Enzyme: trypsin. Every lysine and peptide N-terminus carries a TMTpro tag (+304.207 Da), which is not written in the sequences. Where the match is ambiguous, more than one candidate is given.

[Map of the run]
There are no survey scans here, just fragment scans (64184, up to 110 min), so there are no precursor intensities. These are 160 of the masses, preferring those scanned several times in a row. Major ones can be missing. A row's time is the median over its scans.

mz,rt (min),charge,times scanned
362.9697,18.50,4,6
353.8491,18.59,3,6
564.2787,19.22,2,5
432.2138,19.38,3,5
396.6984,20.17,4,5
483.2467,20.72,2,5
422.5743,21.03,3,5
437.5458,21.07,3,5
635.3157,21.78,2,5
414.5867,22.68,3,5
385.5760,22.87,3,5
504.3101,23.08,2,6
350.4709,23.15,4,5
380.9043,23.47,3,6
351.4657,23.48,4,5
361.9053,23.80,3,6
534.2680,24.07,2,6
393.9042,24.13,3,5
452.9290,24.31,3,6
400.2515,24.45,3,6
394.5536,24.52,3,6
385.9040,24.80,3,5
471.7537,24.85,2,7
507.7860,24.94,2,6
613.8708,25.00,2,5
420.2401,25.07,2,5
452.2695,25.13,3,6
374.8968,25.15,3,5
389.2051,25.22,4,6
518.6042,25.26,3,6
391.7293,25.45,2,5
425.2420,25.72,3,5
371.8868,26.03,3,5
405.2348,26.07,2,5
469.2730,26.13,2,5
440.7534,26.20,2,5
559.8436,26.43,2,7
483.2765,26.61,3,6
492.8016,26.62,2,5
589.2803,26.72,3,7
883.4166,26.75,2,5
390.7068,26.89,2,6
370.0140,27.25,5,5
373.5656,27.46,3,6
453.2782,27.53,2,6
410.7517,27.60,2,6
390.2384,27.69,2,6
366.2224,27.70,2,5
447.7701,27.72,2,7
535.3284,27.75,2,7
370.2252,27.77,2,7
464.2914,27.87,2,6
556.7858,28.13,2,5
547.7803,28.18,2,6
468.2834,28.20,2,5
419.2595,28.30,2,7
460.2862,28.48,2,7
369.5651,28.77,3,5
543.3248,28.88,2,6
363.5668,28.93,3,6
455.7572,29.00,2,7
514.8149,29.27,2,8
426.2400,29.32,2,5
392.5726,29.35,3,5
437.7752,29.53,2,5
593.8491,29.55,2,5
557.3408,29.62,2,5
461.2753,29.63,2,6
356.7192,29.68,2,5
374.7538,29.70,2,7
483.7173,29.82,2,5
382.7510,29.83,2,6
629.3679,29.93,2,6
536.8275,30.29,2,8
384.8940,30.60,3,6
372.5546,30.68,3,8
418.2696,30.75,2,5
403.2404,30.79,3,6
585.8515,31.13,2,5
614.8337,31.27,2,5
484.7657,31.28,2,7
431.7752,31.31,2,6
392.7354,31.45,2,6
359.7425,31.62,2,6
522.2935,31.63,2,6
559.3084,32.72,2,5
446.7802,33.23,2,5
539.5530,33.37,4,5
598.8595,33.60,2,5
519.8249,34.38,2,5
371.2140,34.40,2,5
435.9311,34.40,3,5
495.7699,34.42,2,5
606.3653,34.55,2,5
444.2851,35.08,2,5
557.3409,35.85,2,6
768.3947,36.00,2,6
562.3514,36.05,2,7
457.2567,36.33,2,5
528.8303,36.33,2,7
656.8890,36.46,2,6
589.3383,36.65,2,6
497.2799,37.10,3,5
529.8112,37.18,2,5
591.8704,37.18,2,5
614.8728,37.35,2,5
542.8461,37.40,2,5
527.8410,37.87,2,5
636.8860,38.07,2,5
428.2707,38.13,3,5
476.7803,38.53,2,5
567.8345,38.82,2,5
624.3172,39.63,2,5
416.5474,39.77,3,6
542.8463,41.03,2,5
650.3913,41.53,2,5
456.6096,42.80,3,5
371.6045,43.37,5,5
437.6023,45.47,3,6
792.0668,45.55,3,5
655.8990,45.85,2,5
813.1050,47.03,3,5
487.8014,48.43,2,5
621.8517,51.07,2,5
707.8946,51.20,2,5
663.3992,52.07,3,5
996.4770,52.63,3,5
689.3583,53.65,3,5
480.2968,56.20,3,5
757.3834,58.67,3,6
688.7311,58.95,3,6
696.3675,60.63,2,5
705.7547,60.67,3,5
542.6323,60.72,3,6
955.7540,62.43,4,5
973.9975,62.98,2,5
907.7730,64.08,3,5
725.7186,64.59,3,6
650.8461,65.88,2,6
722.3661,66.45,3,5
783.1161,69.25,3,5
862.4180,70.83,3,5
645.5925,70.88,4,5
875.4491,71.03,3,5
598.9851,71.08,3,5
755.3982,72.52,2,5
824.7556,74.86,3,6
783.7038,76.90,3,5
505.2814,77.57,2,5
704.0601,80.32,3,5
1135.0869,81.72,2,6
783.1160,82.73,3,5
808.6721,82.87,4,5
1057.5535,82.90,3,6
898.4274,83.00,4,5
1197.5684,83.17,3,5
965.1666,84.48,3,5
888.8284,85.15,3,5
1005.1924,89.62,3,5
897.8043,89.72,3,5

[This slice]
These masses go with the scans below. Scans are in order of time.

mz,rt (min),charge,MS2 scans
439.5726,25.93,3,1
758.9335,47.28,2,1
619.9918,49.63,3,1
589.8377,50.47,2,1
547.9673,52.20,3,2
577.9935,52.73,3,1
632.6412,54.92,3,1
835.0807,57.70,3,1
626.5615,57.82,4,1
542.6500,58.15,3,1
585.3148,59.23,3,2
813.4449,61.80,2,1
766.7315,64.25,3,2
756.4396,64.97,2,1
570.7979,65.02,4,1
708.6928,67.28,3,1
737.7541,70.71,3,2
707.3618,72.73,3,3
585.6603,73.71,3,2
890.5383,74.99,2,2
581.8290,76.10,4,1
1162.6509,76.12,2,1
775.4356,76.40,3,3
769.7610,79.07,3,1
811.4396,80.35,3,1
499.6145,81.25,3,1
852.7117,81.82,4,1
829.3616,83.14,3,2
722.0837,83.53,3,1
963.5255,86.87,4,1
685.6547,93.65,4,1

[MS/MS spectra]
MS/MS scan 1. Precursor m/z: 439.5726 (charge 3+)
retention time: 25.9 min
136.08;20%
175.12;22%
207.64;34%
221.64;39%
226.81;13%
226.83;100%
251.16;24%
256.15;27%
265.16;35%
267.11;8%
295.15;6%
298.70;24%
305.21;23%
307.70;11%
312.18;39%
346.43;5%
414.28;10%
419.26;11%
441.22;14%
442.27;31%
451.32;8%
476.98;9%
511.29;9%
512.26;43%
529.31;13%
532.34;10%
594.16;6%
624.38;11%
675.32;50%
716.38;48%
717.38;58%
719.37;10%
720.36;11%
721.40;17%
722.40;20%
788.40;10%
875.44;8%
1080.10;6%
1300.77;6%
Labelled peaks: 136.08 immonium Y, 175.12 y1, 221.64 b1²⁺, 256.15 b2-H2O²⁺, 265.16 b2²⁺, 267.11 int. EH, 295.15 y2-NH3, 305.21 intact tag, 312.18 y2, 414.28 a1, 441.22 y3, 442.27 b1, 511.29 b2-H2O, 512.26 y4, 529.31 b2, 624.38 b3-H2O, 675.32 y5, 788.40 y6, 875.44 y7
Best candidate: HSLYAEHR
Chance of being right: 0.99

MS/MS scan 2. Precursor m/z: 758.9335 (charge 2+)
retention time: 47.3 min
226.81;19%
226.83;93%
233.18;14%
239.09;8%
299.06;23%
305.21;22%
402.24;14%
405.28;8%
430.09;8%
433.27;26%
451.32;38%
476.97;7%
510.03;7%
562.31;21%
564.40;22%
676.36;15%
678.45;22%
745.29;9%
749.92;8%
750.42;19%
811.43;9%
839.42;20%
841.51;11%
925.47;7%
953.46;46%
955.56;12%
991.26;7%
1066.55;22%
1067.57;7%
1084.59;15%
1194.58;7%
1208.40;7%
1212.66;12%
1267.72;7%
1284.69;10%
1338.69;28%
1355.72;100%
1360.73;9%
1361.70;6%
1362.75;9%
Labelled peaks: 305.21 intact tag, 405.28 a1, 433.27 b1, 451.32 y1, 562.31 b2, 564.40 y2, 676.36 b3, 678.45 y3, 750.42 parent-NH3²⁺, 811.43 a4, 839.42 b4, 841.51 y4, 925.47 a5, 953.46 b5, 955.56 y5, 1066.55 b6, 1067.57 y6-NH3, 1084.59 y6
Best candidate: QENYNIK
Chance of being right: 0.99

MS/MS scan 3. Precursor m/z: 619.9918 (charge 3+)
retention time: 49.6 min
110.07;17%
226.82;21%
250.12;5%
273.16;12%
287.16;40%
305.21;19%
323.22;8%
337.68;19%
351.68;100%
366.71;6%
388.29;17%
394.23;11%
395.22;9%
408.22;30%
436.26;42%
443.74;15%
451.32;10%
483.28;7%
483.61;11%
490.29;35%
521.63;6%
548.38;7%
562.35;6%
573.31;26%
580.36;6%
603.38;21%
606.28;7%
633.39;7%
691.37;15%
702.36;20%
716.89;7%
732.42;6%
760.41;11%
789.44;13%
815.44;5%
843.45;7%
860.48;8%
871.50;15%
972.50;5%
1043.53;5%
Labelled peaks: 110.07 immonium H, 287.16 b2²⁺, 305.21 intact tag, 351.68 b3²⁺, 408.22 b4²⁺, 436.26 b1, 443.74 b5²⁺, 562.35 int. EK, 573.31 b2, 633.39 int. AEK, 702.36 b3, 815.44 b4, 843.45 y4, 972.50 y5, 1043.53 y6
Best candidate: MHELAEKNYD
Chance of being right: 0.99

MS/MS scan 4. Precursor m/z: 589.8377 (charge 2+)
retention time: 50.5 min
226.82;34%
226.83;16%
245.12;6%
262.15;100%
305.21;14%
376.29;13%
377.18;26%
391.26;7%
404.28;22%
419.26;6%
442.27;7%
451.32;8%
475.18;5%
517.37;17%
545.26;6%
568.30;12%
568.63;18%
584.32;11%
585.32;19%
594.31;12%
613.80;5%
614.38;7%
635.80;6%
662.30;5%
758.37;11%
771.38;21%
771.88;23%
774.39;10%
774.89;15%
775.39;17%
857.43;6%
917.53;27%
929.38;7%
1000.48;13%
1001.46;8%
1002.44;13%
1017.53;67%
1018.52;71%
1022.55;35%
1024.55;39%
Labelled peaks: 245.12 y2-NH3, 262.15 y2, 305.21 intact tag, 376.29 a1, 377.18 y3, 404.28 b1, 475.18 y4-NH3, 517.37 b2, 662.30 y6, 758.37 y7-NH3, 775.39 y7, 917.53 b6
Best candidate: VLAVDDSR
Chance of being right: 0.95

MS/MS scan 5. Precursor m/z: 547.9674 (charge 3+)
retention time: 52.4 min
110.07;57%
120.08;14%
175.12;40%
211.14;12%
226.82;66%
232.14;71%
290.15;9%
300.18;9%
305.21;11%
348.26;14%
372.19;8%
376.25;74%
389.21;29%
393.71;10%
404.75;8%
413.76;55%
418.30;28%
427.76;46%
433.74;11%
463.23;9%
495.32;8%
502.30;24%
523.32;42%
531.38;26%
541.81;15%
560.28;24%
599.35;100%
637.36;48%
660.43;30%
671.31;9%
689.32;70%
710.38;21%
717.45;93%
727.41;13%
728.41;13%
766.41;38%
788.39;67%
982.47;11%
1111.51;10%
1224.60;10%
Labelled peaks: 110.07 immonium H, 175.12 y1, 232.14 y2, 305.21 intact tag, 418.30 b1, 427.76 b5²⁺, 463.23 y8²⁺, 531.38 b2, 541.81 b7²⁺, 560.28 y5, 660.43 b3, 671.31 y6-H2O, 689.32 y6, 717.45 b4, 788.39 y7, 982.47 y9, 1111.51 y10, 1224.60 y11
Best candidate: LLEGHVENVDGR
Chance of being right: 0.99

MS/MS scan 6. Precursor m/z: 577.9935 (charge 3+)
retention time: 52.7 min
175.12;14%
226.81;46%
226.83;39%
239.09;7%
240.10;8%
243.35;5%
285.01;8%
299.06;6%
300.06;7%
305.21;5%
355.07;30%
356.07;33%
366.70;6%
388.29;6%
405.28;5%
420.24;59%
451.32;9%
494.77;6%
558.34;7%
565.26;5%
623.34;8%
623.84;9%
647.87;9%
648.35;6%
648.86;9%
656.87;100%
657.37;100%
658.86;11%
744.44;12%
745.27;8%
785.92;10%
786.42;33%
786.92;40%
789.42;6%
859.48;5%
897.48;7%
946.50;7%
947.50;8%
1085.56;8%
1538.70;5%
Labelled peaks: 175.12 y1, 305.21 intact tag, 420.24 b1, 494.77 b6²⁺, 558.34 y5, 623.34 b9²⁺, 623.84 b9²⁺ M+1, 647.87 y12-H2O²⁺, 648.35 y12-NH3²⁺, 648.86 y12-NH3²⁺ M+1, 656.87 y12²⁺, 657.37 y12²⁺ M+1, 658.86 b10²⁺, 744.44 y7, 946.50 y9, 947.50 y9 M+1, 1085.56 y10-NH3
Best candidate: DPLRSDSVAALQR
Chance of being right: 0.99

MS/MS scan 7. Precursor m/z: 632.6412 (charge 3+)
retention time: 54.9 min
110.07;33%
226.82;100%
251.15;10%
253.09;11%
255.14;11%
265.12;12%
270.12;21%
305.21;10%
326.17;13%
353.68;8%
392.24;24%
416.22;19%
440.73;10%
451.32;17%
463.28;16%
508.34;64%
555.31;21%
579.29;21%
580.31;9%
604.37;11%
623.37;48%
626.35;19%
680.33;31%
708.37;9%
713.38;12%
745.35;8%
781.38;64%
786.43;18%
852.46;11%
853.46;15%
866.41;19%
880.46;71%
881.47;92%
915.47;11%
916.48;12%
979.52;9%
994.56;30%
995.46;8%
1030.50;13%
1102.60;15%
Labelled peaks: 255.14 y2-NH3, 305.21 intact tag, 392.24 b1, 416.22 y4, 463.28 b2, 579.29 y5, 626.35 b3, 680.33 y6, 713.38 b4, 866.41 y7, 995.46 y8, 1030.50 b7
Best candidate: SAYSSTEWTYGSPR
Chance of being right: 0.99

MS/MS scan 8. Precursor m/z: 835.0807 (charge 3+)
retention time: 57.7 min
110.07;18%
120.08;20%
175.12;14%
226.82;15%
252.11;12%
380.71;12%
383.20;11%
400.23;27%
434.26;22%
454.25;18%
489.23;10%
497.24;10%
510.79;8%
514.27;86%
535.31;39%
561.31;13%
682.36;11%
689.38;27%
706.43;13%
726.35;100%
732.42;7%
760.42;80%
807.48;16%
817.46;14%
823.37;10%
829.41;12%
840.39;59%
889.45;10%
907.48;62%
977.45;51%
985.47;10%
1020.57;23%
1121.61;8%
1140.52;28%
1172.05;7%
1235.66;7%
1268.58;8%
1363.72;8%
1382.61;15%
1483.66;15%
Labelled peaks: 110.07 immonium H, 120.08 immonium F, 175.12 y1, 252.11 int. HN, 383.20 y3-NH3, 400.23 y3, 434.26 b1, 489.23 y8²⁺, 497.24 y4-NH3, 514.27 y4, 535.31 b2, 689.38 b4, 726.35 y6, 732.42 a5, 760.42 b5, 823.37 y7-NH3, 829.41 parent-NH3³⁺, 840.39 y7, 889.45 b13²⁺, 907.48 b6, 977.45 y8, 1020.57 b7, 1121.61 b8, 1140.52 y9, 1235.66 b9, 1268.58 y10, 1363.72 b10, 1382.61 y11, 1483.66 y12
Best candidate: ETPGAFLTNQYHNPDNPQR
Chance of being right: 0.99

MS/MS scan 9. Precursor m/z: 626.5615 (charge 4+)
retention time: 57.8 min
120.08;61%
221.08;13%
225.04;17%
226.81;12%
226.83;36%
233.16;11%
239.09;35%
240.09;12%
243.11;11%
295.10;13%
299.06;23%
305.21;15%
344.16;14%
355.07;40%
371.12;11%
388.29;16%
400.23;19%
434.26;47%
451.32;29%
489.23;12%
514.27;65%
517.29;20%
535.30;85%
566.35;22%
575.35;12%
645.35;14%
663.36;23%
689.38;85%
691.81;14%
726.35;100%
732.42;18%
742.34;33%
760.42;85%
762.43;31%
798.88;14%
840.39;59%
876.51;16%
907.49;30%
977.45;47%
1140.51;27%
Same neutral mass as scan 8, in a different charge state and at about the same time. Shared peaks include that scan's b6, y3, y4, y6, y7, y8, y8²⁺ and y9.
Labelled peaks: 120.08 immonium F, 243.11 int. NQ, 305.21 intact tag, 344.16 int. TNQ, 400.23 y3, 434.26 b1, 489.23 y8²⁺, 514.27 y4, 517.29 b2-H2O, 535.30 b2, 689.38 b4, 691.81 y11²⁺, 726.35 y6, 732.42 a5, 742.34 y12²⁺, 760.42 b5, 798.88 y13²⁺, 840.39 y7, 907.49 b6, 977.45 y8, 1140.51 y9
Best candidate: ETPGAFLTNQYHNPDNPQR
Chance of being right: 0.99

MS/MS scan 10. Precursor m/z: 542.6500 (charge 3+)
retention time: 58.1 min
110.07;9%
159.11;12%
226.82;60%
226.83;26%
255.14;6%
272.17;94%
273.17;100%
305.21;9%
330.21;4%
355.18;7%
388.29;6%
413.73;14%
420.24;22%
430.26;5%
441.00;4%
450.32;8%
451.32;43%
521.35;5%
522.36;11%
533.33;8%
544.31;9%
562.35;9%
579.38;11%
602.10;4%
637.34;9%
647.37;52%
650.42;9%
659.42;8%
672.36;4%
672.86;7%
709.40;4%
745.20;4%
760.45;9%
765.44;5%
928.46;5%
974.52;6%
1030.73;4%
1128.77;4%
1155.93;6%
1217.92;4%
Labelled peaks: 305.21 intact tag, 420.24 b1, 451.32 y1, 533.33 b2, 562.35 y2-NH3, 579.38 y2, 647.37 b3, 650.42 y3, 760.45 b4, 765.44 y4
Best candidate: DLNLTDAQK
Chance of being right: 0.99

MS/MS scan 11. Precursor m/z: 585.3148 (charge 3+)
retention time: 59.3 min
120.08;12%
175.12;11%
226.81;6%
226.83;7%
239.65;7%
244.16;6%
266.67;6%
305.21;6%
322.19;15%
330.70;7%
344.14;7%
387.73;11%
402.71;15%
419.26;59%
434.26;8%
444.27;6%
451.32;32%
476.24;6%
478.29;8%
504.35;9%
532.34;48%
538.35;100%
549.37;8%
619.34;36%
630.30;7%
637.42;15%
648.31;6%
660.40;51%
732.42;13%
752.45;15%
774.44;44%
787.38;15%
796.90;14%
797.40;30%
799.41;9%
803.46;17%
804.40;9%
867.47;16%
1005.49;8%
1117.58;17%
Labelled peaks: 120.08 immonium F, 175.12 y1, 239.65 y3²⁺, 305.21 intact tag, 402.71 y6²⁺, 434.26 b1, 476.24 y7²⁺, 478.29 y3, 619.34 b3, 630.30 int. PNDFR, 732.42 b4, 787.38 y6-NH3, 803.46 b5, 804.40 y6, 1005.49 y8-NH3, 1117.58 y9-H2O
Best candidate: EQGIAFPNDFRR
Chance of being right: 0.98
Likely co-fragmented peptide: NLQNLDDVSK (3+, m/z 585.34): 451.32 y1, 532.34 b2, 538.35 y2, 637.42 y3, 660.40 b3, 752.45 y4, 774.44 b4, 867.47 y5

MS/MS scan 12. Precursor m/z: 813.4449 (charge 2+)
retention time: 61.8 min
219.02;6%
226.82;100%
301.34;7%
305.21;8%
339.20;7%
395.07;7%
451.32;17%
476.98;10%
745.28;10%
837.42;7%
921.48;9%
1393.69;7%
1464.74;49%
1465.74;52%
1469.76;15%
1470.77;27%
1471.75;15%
Labelled peaks: -
Best candidate: no reliable match

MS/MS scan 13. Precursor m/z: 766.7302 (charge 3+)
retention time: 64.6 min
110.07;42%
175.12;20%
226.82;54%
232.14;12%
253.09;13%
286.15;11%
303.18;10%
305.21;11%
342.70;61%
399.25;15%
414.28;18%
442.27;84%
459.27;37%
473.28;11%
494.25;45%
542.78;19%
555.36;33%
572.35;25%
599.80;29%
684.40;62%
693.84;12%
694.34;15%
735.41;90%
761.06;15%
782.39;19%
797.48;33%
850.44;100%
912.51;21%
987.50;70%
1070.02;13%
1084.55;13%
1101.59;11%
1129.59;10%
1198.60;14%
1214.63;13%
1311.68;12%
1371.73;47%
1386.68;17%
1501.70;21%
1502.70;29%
Labelled peaks: 110.07 immonium H, 175.12 y1, 253.09 int. HD, 286.15 y2-NH3, 303.18 y2, 305.21 intact tag, 342.70 b3²⁺, 399.25 b4²⁺, 414.28 a1, 442.27 b1, 459.27 y4, 494.25 y8²⁺, 542.78 b7²⁺, 555.36 b2, 572.35 y5, 599.80 b8²⁺, 684.40 b3, 693.84 y12²⁺, 694.34 y12²⁺ M+1, 735.41 y6, 761.06 parent-NH3³⁺, 782.39 b11²⁺, 797.48 b4, 850.44 y7, 912.51 b5, 987.50 y8, 1084.55 b7, 1198.60 b8, 1214.63 y10, 1311.68 b9, 1386.68 y12, 1501.70 y13, 1502.70 y13 M+1
Best candidate: HIEIN[Deamidated]GDNLHDYLGVQR
Chance of being right: 0.99

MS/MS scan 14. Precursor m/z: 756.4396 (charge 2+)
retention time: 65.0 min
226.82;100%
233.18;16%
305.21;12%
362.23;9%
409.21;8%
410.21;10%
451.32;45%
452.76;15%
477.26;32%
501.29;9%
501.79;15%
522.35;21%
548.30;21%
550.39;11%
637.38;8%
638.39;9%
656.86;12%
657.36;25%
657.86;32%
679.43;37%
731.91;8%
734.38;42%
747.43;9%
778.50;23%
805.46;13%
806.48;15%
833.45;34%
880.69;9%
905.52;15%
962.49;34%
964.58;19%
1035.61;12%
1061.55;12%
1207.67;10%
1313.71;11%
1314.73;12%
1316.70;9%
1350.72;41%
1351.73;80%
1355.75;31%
Labelled peaks: 305.21 intact tag, 362.23 b1, 451.32 y1, 477.26 b2, 548.30 b3, 550.39 y2, 679.43 y3, 734.38 b4, 747.43 parent-H2O²⁺, 778.50 y4, 833.45 b5, 962.49 b6, 964.58 y5, 1035.61 y6, 1061.55 b7
Best candidate: GDAWVEVK
Chance of being right: 0.99

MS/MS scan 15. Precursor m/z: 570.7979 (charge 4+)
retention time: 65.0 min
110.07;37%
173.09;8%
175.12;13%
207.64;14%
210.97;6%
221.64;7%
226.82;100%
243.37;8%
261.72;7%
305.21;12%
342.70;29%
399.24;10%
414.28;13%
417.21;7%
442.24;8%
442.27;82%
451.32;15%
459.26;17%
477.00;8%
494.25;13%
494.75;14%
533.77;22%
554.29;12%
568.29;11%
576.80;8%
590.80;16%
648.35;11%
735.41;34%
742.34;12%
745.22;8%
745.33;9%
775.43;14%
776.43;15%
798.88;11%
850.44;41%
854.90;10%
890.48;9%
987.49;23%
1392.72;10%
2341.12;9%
Compared with scan 13, this peptide measures about 18.01 Da lighter. Recurring here: that scan's b3²⁺, b4²⁺, y1, y4, y6, y7, y8 and y8²⁺. Shifted by that mass, divided by the ion's charge: scan 13's b7²⁺ to 533.77, b8²⁺ to 590.80.
Labelled peaks: 110.07 immonium H, 175.12 y1, 221.64 b1²⁺, 305.21 intact tag, 342.70 b3²⁺, 399.24 b4²⁺, 414.28 a1, 417.21 y7-NH3²⁺, 442.24 y4-NH3, 442.27 b1, 459.26 y4, 494.25 y8²⁺, 494.75 y8²⁺ M+1, 533.77 b7²⁺, 590.80 b8²⁺, 735.41 y6, 742.34 y13²⁺, 798.88 y14²⁺, 850.44 y7, 987.49 y8
Best candidate: HIEIN[Ammonia-loss]GDNLHDYLGVQR
Chance of being right: 0.70

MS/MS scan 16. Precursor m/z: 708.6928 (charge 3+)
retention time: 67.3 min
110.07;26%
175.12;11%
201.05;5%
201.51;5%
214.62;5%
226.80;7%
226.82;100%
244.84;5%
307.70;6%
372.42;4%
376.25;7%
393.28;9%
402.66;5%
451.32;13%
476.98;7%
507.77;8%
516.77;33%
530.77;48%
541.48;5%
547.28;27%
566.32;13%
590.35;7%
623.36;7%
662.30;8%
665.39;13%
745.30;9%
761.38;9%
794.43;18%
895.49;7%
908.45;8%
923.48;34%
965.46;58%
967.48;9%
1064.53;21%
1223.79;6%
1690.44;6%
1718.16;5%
Labelled peaks: 110.07 immonium H, 175.12 y1, 376.25 b1, 530.77 b6²⁺, 547.28 y5, 566.32 b2, 662.30 y6, 665.39 b3, 761.38 y7, 794.43 b4, 908.45 y8, 923.48 b5, 965.46 y9, 1064.53 y10
Best candidate: AW[Trp->Kynurenin]VEEHVGFVDSAVDR
Chance of being right: 0.90

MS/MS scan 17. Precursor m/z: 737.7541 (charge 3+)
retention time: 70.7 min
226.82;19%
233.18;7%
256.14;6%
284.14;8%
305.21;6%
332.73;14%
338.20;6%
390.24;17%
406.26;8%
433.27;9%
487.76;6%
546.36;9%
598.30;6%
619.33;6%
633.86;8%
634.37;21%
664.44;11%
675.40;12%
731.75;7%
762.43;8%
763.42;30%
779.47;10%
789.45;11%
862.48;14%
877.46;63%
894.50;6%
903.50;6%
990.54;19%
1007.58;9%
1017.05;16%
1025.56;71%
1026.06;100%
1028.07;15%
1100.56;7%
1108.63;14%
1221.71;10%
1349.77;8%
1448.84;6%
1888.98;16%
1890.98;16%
Labelled peaks: 305.21 intact tag, 332.73 y3²⁺, 390.24 y4²⁺, 406.26 b1, 634.37 b3, 664.44 y3, 731.75 parent-H2O³⁺, 763.42 b4, 779.47 y4, 789.45 y11²⁺, 862.48 b5, 894.50 y5, 903.50 y13²⁺, 990.54 b6, 1007.58 y6, 1108.63 y7, 1221.71 y8, 1349.77 y9, 1448.84 y10
Best candidate: TLDEVQLTLDDKGR
Chance of being right: 0.99

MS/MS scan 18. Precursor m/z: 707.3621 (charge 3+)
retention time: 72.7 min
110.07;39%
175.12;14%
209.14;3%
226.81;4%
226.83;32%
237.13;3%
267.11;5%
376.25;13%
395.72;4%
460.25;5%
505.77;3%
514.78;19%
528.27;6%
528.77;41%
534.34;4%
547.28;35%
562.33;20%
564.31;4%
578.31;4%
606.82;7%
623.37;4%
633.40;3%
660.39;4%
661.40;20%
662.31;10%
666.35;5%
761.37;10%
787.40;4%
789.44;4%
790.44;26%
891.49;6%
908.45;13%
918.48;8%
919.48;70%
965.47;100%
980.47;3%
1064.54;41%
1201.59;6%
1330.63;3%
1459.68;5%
Relative to scan 16, this peptide measures about 3.99 Da lighter. The peaks in common include that scan's b1, y1, y5, y6, y7, y8, y9 and y10. Moved by the same mass, divided by the ion's charge: scan 16's b2 to 562.33, b3 to 661.40, b4 to 790.44, b5 to 919.48, b6²⁺ to 528.77.
Labelled peaks: 110.07 immonium H, 175.12 y1, 209.14 int. HV-CO, 237.13 int. HV, 267.11 int. EH, 376.25 b1, 460.25 y4, 528.77 b6²⁺, 534.34 a2, 547.28 y5, 562.33 b2, 578.31 b7²⁺, 606.82 b8²⁺, 633.40 a3, 661.40 b3, 662.31 y6, 761.37 y7, 787.40 b11²⁺, 790.44 b4, 891.49 a5, 908.45 y8, 919.48 b5, 965.47 y9, 1064.54 y10, 1201.59 y11, 1330.63 y12, 1459.68 y13
Best candidate: AWVEEHVGFVDSAVDR
Chance of being right: 0.99

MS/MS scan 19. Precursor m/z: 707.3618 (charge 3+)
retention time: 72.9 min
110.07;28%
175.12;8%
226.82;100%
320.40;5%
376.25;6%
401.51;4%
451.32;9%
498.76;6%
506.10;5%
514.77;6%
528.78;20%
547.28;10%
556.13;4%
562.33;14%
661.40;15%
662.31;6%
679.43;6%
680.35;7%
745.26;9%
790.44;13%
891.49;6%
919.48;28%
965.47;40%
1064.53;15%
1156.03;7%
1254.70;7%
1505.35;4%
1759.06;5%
The same precursor as scan 18 and at about the same time. Recurring here: that scan's b4, b5, b6²⁺, y1, y5, y6, y9 and y10.
Labelled peaks: 110.07 immonium H, 175.12 y1, 376.25 b1, 528.78 b6²⁺, 547.28 y5, 562.33 b2, 661.40 b3, 662.31 y6, 680.35 b9²⁺, 790.44 b4, 891.49 a5, 919.48 b5, 965.47 y9, 1064.53 y10
Best candidate: AWVEEHVGFVDSAVDR
Chance of being right: 0.99

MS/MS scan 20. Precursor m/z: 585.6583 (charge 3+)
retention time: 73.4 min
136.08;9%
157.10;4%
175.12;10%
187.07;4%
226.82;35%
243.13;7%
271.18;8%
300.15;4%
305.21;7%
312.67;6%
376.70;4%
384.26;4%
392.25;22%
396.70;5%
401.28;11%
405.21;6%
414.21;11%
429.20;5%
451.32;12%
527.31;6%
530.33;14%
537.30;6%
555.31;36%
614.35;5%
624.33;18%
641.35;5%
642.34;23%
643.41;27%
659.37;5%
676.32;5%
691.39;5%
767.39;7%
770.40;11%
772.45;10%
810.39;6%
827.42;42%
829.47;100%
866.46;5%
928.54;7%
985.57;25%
Labelled peaks: 136.08 immonium Y, 157.10 int. GV, 175.12 y1, 187.07 int. GE, 243.13 int. EL, 271.18 y2-NH3, 300.15 int. GEL, 305.21 intact tag, 384.26 y3-NH3, 392.25 b1, 401.28 y3, 429.20 int. GELE, 527.31 a2, 530.33 y4, 537.30 b2-H2O, 555.31 b2, 614.35 a3, 624.33 b3-H2O, 642.34 b3, 643.41 y5, 770.40 b4, 772.45 y6, 810.39 b5-NH3, 827.42 b5, 829.47 y7, 928.54 y8, 985.57 y9
Best candidate: SYSQGVGELEILR
Chance of being right: 0.99

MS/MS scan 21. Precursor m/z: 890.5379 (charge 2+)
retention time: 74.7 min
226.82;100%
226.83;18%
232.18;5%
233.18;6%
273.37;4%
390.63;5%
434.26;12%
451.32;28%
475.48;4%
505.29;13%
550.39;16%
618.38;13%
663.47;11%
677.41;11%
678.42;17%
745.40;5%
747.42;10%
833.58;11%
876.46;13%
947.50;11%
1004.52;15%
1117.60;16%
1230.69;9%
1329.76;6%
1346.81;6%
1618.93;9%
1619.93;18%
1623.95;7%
Labelled peaks: 434.26 b1, 451.32 y1, 505.29 b2, 550.39 y2, 618.38 b3, 663.47 y3, 747.42 b4, 833.58 y5, 876.46 b5, 947.50 b6, 1004.52 b7, 1117.60 b8, 1230.69 b9, 1329.76 b10, 1346.81 y10
Best candidate: EAIEEAGLIVK
Chance of being right: 0.99

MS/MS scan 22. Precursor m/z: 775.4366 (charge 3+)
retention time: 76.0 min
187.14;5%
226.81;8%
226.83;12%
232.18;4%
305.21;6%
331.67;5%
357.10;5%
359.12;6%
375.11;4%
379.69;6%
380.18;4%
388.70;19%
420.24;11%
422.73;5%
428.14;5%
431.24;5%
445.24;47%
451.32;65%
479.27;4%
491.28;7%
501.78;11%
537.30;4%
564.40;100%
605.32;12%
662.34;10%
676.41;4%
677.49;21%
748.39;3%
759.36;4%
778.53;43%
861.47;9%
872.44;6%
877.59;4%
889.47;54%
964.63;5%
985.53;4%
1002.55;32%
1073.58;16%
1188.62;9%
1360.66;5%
Labelled peaks: 305.21 intact tag, 359.12 int. ADGD, 375.11 int. DGDS, 420.24 b1, 451.32 y1, 491.28 b2, 564.40 y2, 605.32 b3, 662.34 b4, 677.49 y3, 759.36 b5-NH3, 778.53 y4, 861.47 a6, 872.44 b6-NH3, 877.59 y5, 889.47 b6, 964.63 y6, 985.53 b7-NH3, 1002.55 b7, 1073.58 b8, 1188.62 b9, 1360.66 b11
Best candidate: DANGNLLADGDSVTIIK
Chance of being right: 0.99

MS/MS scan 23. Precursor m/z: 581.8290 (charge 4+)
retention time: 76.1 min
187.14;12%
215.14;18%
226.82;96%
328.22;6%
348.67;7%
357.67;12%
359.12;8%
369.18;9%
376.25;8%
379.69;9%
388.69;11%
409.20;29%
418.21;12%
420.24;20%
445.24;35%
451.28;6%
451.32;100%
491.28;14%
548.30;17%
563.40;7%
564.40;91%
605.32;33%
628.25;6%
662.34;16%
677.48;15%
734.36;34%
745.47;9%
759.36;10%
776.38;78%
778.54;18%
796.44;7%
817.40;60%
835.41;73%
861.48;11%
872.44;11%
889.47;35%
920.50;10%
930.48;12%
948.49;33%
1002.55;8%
Same neutral mass as scan 22, in a different charge state and at about the same time. The peaks in common include that scan's b3, b4, b6, b7, y1, y2, y3 and y4.
Labelled peaks: 187.14 int. TI-CO, 215.14 int. TI, 328.22 int. TII, 359.12 int. ADGD, 420.24 b1, 451.32 y1, 491.28 b2, 564.40 y2, 605.32 b3, 662.34 b4, 677.48 y3, 759.36 b5-NH3, 776.38 b5, 778.54 y4, 872.44 b6-NH3, 889.47 b6, 1002.55 b7
Best candidate: DANGNLLADGDSVTIIK
Chance of being right: 0.99

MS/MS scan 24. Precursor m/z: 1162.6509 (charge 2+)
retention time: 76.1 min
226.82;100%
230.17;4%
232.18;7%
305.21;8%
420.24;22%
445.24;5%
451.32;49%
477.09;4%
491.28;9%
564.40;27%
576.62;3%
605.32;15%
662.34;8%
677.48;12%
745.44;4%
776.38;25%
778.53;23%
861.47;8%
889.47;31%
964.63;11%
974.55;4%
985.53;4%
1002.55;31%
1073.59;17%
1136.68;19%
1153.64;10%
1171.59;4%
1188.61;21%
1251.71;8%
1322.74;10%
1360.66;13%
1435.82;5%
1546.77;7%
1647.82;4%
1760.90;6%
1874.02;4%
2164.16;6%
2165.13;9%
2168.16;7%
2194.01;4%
The same neutral mass as scan 23, at another charge and at about the same time. The peaks in common include scan 23's b4, b5, b6, b7, y1, y2, y3 and y4.
Labelled peaks: 305.21 intact tag, 420.24 b1, 451.32 y1, 491.28 b2, 564.40 y2, 605.32 b3, 662.34 b4, 677.48 y3, 776.38 b5, 778.53 y4, 861.47 a6, 889.47 b6, 964.63 y6, 974.55 a7, 985.53 b7-NH3, 1002.55 b7, 1073.59 b8, 1136.68 y8, 1153.64 parent-H2O²⁺, 1171.59 b9-NH3, 1188.61 b9, 1251.71 y9, 1322.74 y10, 1360.66 b11, 1435.82 y11, 1546.77 b13, 1647.82 b14, 1760.90 b15
Best candidate: DANGNLLADGDSVTIIK
Chance of being right: 0.99

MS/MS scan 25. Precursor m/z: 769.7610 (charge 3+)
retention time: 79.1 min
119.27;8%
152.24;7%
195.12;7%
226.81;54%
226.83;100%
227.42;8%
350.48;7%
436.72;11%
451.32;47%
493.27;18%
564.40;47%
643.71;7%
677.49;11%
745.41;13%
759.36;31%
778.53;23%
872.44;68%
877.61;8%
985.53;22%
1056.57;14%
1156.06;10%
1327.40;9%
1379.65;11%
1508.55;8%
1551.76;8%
Labelled peaks: 451.32 y1, 564.40 y2, 677.49 y3, 759.36 b5, 778.53 y4, 872.44 b6, 877.61 y5, 985.53 b7, 1056.57 b8
Best candidate: DANGN[Ammonia-loss]LLADGDSVTIIK
Chance of being right: 0.35
Alternative assignments: DAN[Ammonia-loss]GNLLADGDSVTIIK 0.35
Same sequence; the site is what is uncertain.

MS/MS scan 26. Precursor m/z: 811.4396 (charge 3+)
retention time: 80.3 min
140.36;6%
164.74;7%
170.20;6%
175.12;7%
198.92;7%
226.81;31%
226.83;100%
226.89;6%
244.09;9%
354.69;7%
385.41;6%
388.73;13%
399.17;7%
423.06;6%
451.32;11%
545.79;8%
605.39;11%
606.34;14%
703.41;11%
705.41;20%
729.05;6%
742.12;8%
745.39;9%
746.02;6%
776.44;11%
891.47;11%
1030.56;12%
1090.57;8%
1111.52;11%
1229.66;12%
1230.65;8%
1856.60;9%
Labelled peaks: 175.12 y1, 606.34 b3, 703.41 y6, 705.41 b4, 776.44 b5, 891.47 b6, 1030.56 y9, 1090.57 b8, 1229.66 y11
Best candidate: TAEVADQAIAQAQQNISTLR
Chance of being right: 0.90

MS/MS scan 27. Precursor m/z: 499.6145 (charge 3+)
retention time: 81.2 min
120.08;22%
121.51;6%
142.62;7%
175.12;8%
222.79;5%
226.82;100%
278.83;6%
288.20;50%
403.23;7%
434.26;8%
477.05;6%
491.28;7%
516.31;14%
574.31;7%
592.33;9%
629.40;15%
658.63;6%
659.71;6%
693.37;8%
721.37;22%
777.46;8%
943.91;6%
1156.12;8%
Labelled peaks: 120.08 immonium F, 175.12 y1, 288.20 y2, 403.23 y3, 434.26 b1, 491.28 b2, 516.31 y4, 574.31 b3-H2O, 592.33 b3, 629.40 y5, 693.37 a4, 721.37 b4
Best candidate: EGTEFLLDIR
Chance of being right: 0.99

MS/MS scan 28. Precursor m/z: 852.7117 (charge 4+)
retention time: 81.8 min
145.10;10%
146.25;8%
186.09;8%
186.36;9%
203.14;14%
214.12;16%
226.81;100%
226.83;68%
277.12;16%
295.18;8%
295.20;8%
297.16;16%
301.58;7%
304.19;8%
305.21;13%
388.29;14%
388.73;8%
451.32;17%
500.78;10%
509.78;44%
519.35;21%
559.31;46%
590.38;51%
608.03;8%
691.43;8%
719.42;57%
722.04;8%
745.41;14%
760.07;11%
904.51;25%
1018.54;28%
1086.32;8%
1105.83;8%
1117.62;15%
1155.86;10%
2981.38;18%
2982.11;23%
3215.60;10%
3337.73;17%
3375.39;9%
Labelled peaks: 203.14 y2, 297.16 int. GPAA, 304.19 y3, 305.21 intact tag, 519.35 b2, 590.38 b3, 691.43 a4, 719.42 b4, 904.51 b6, 1018.54 b7, 1117.62 b8
Best candidate: TLAEGQNVEFEIQDGQKGPAAVNVTAI
Chance of being right: 0.90

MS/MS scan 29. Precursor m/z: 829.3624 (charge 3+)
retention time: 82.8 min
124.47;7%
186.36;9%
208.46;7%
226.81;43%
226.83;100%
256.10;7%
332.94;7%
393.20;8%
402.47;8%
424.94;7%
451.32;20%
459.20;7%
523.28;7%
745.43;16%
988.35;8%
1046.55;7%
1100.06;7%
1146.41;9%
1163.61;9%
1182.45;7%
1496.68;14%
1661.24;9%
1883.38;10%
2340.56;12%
Labelled peaks: -
Best candidate: unknown

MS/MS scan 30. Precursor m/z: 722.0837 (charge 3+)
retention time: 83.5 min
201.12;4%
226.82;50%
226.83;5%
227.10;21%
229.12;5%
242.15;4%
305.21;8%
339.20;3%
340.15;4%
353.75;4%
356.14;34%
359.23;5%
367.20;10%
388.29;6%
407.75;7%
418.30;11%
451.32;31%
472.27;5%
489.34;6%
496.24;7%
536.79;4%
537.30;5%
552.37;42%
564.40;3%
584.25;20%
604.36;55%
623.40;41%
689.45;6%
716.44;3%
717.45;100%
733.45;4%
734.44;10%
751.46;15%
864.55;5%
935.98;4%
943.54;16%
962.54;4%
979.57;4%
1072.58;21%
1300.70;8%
Labelled peaks: 201.12 int. DL-CO, 227.10 int. PE, 229.12 int. DL, 242.15 int. LQ, 305.21 intact tag, 356.14 int. PEE, 418.30 b1, 451.32 y1, 489.34 b2, 552.37 y2, 584.25 int. PEEID, 604.36 b3, 623.40 y3, 689.45 a4, 717.45 b4, 733.45 y4-H2O, 734.44 y4-NH3, 751.46 y4, 864.55 y5, 943.54 b6, 962.54 y6-NH3, 979.57 y6, 1072.58 b7, 1300.70 b9
Best candidate: IADLPEEIDLQATK
Chance of being right: 0.99

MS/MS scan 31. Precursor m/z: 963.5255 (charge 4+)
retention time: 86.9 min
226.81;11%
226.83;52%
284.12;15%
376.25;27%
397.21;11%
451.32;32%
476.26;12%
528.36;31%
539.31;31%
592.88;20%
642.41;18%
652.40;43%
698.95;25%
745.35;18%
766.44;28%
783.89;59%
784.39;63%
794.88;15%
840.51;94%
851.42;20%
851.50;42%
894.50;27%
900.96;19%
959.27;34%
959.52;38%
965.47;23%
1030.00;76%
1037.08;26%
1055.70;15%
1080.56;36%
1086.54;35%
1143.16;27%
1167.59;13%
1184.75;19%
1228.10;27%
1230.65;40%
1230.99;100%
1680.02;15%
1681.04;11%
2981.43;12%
Labelled peaks: 284.12 int. PAD, 376.25 b1, 397.21 int. IPAD, 451.32 y1, 528.36 y4²⁺, 539.31 b2, 592.88 y5²⁺, 642.41 y6²⁺, 652.40 b3, 698.95 y7²⁺, 766.44 b4, 840.51 y10²⁺, 894.50 b5, 959.27 parent-NH3⁴⁺, 959.52 parent-NH3⁴⁺ M+1, 1037.08 y13²⁺, 1055.70 y4, 1080.56 b7, 1143.16 y15²⁺, 1167.59 b8, 1184.75 y5, 1680.02 y10
Best candidate: AYINQGESGENVLVEEIPADLVETAKK and a sodium ion in place of a proton (+21.982 Da), position not fixed by the fragments
Chance of being right: 0.90

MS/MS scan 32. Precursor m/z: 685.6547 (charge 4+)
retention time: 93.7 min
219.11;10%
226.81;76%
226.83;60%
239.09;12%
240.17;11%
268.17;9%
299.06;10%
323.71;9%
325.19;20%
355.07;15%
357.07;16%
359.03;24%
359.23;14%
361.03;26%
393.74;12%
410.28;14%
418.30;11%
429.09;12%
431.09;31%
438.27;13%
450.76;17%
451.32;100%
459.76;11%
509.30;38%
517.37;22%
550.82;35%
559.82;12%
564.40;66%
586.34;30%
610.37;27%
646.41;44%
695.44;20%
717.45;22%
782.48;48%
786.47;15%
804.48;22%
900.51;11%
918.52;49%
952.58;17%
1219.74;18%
Labelled peaks: 219.11 int. AF, 268.17 int. PGI, 325.19 int. PGIG, 418.30 b1, 438.27 int. PGIGI, 451.32 y1, 517.37 b2, 564.40 y2, 610.37 y9²⁺, 646.41 b3, 695.44 y3, 717.45 b4, 782.48 y4, 786.47 b5-H2O, 804.48 b5, 900.51 b6-H2O, 918.52 b6, 952.58 y6, 1219.74 y9
Best candidate: LVEASNVTAFLAPGIGISMIK
Chance of being right: 0.99

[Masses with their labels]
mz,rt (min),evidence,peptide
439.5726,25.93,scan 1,HSLYAEHR
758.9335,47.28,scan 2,QENYNIK
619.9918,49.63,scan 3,MHELAEKNYD
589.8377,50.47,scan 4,VLAVDDSR
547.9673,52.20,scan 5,LLEGHVENVDGR
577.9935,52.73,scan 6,DPLRSDSVAALQR
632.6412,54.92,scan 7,SAYSSTEWTYGSPR
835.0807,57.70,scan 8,ETPGAFLTNQYHNPDNPQR
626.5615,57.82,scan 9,ETPGAFLTNQYHNPDNPQR
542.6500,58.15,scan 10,DLNLTDAQK
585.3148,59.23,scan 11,EQGIAFPNDFRR
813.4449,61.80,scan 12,unlabelled
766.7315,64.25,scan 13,HIEIN[Deamidated]GDNLHDYLGVQR
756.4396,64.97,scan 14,GDAWVEVK
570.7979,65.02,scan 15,HIEIN[Ammonia-loss]GDNLHDYLGVQR (uncertain)
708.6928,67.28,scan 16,AW[Trp->Kynurenin]VEEHVGFVDSAVDR
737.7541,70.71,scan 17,TLDEVQLTLDDKGR
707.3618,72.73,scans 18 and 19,AWVEEHVGFVDSAVDR
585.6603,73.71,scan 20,SYSQGVGELEILR
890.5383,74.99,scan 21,EAIEEAGLIVK
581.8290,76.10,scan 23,DANGNLLADGDSVTIIK
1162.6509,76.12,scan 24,DANGNLLADGDSVTIIK
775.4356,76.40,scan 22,DANGNLLADGDSVTIIK
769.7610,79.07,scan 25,DANGN[Ammonia-loss]LLADGDSVTIIK (only a guess)
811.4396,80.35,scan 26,TAEVADQAIAQAQQNISTLR
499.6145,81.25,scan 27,EGTEFLLDIR
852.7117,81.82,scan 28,TLAEGQNVEFEIQDGQKGPAAVNVTAI
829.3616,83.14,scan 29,unlabelled
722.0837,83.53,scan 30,IADLPEEIDLQATK
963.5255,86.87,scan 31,AYINQGESGENVLVEEIPADLVETAKK + a sodium ion in place of a proton (+21.982 Da) (site open)
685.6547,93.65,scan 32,LVEASNVTAFLAPGIGISMIK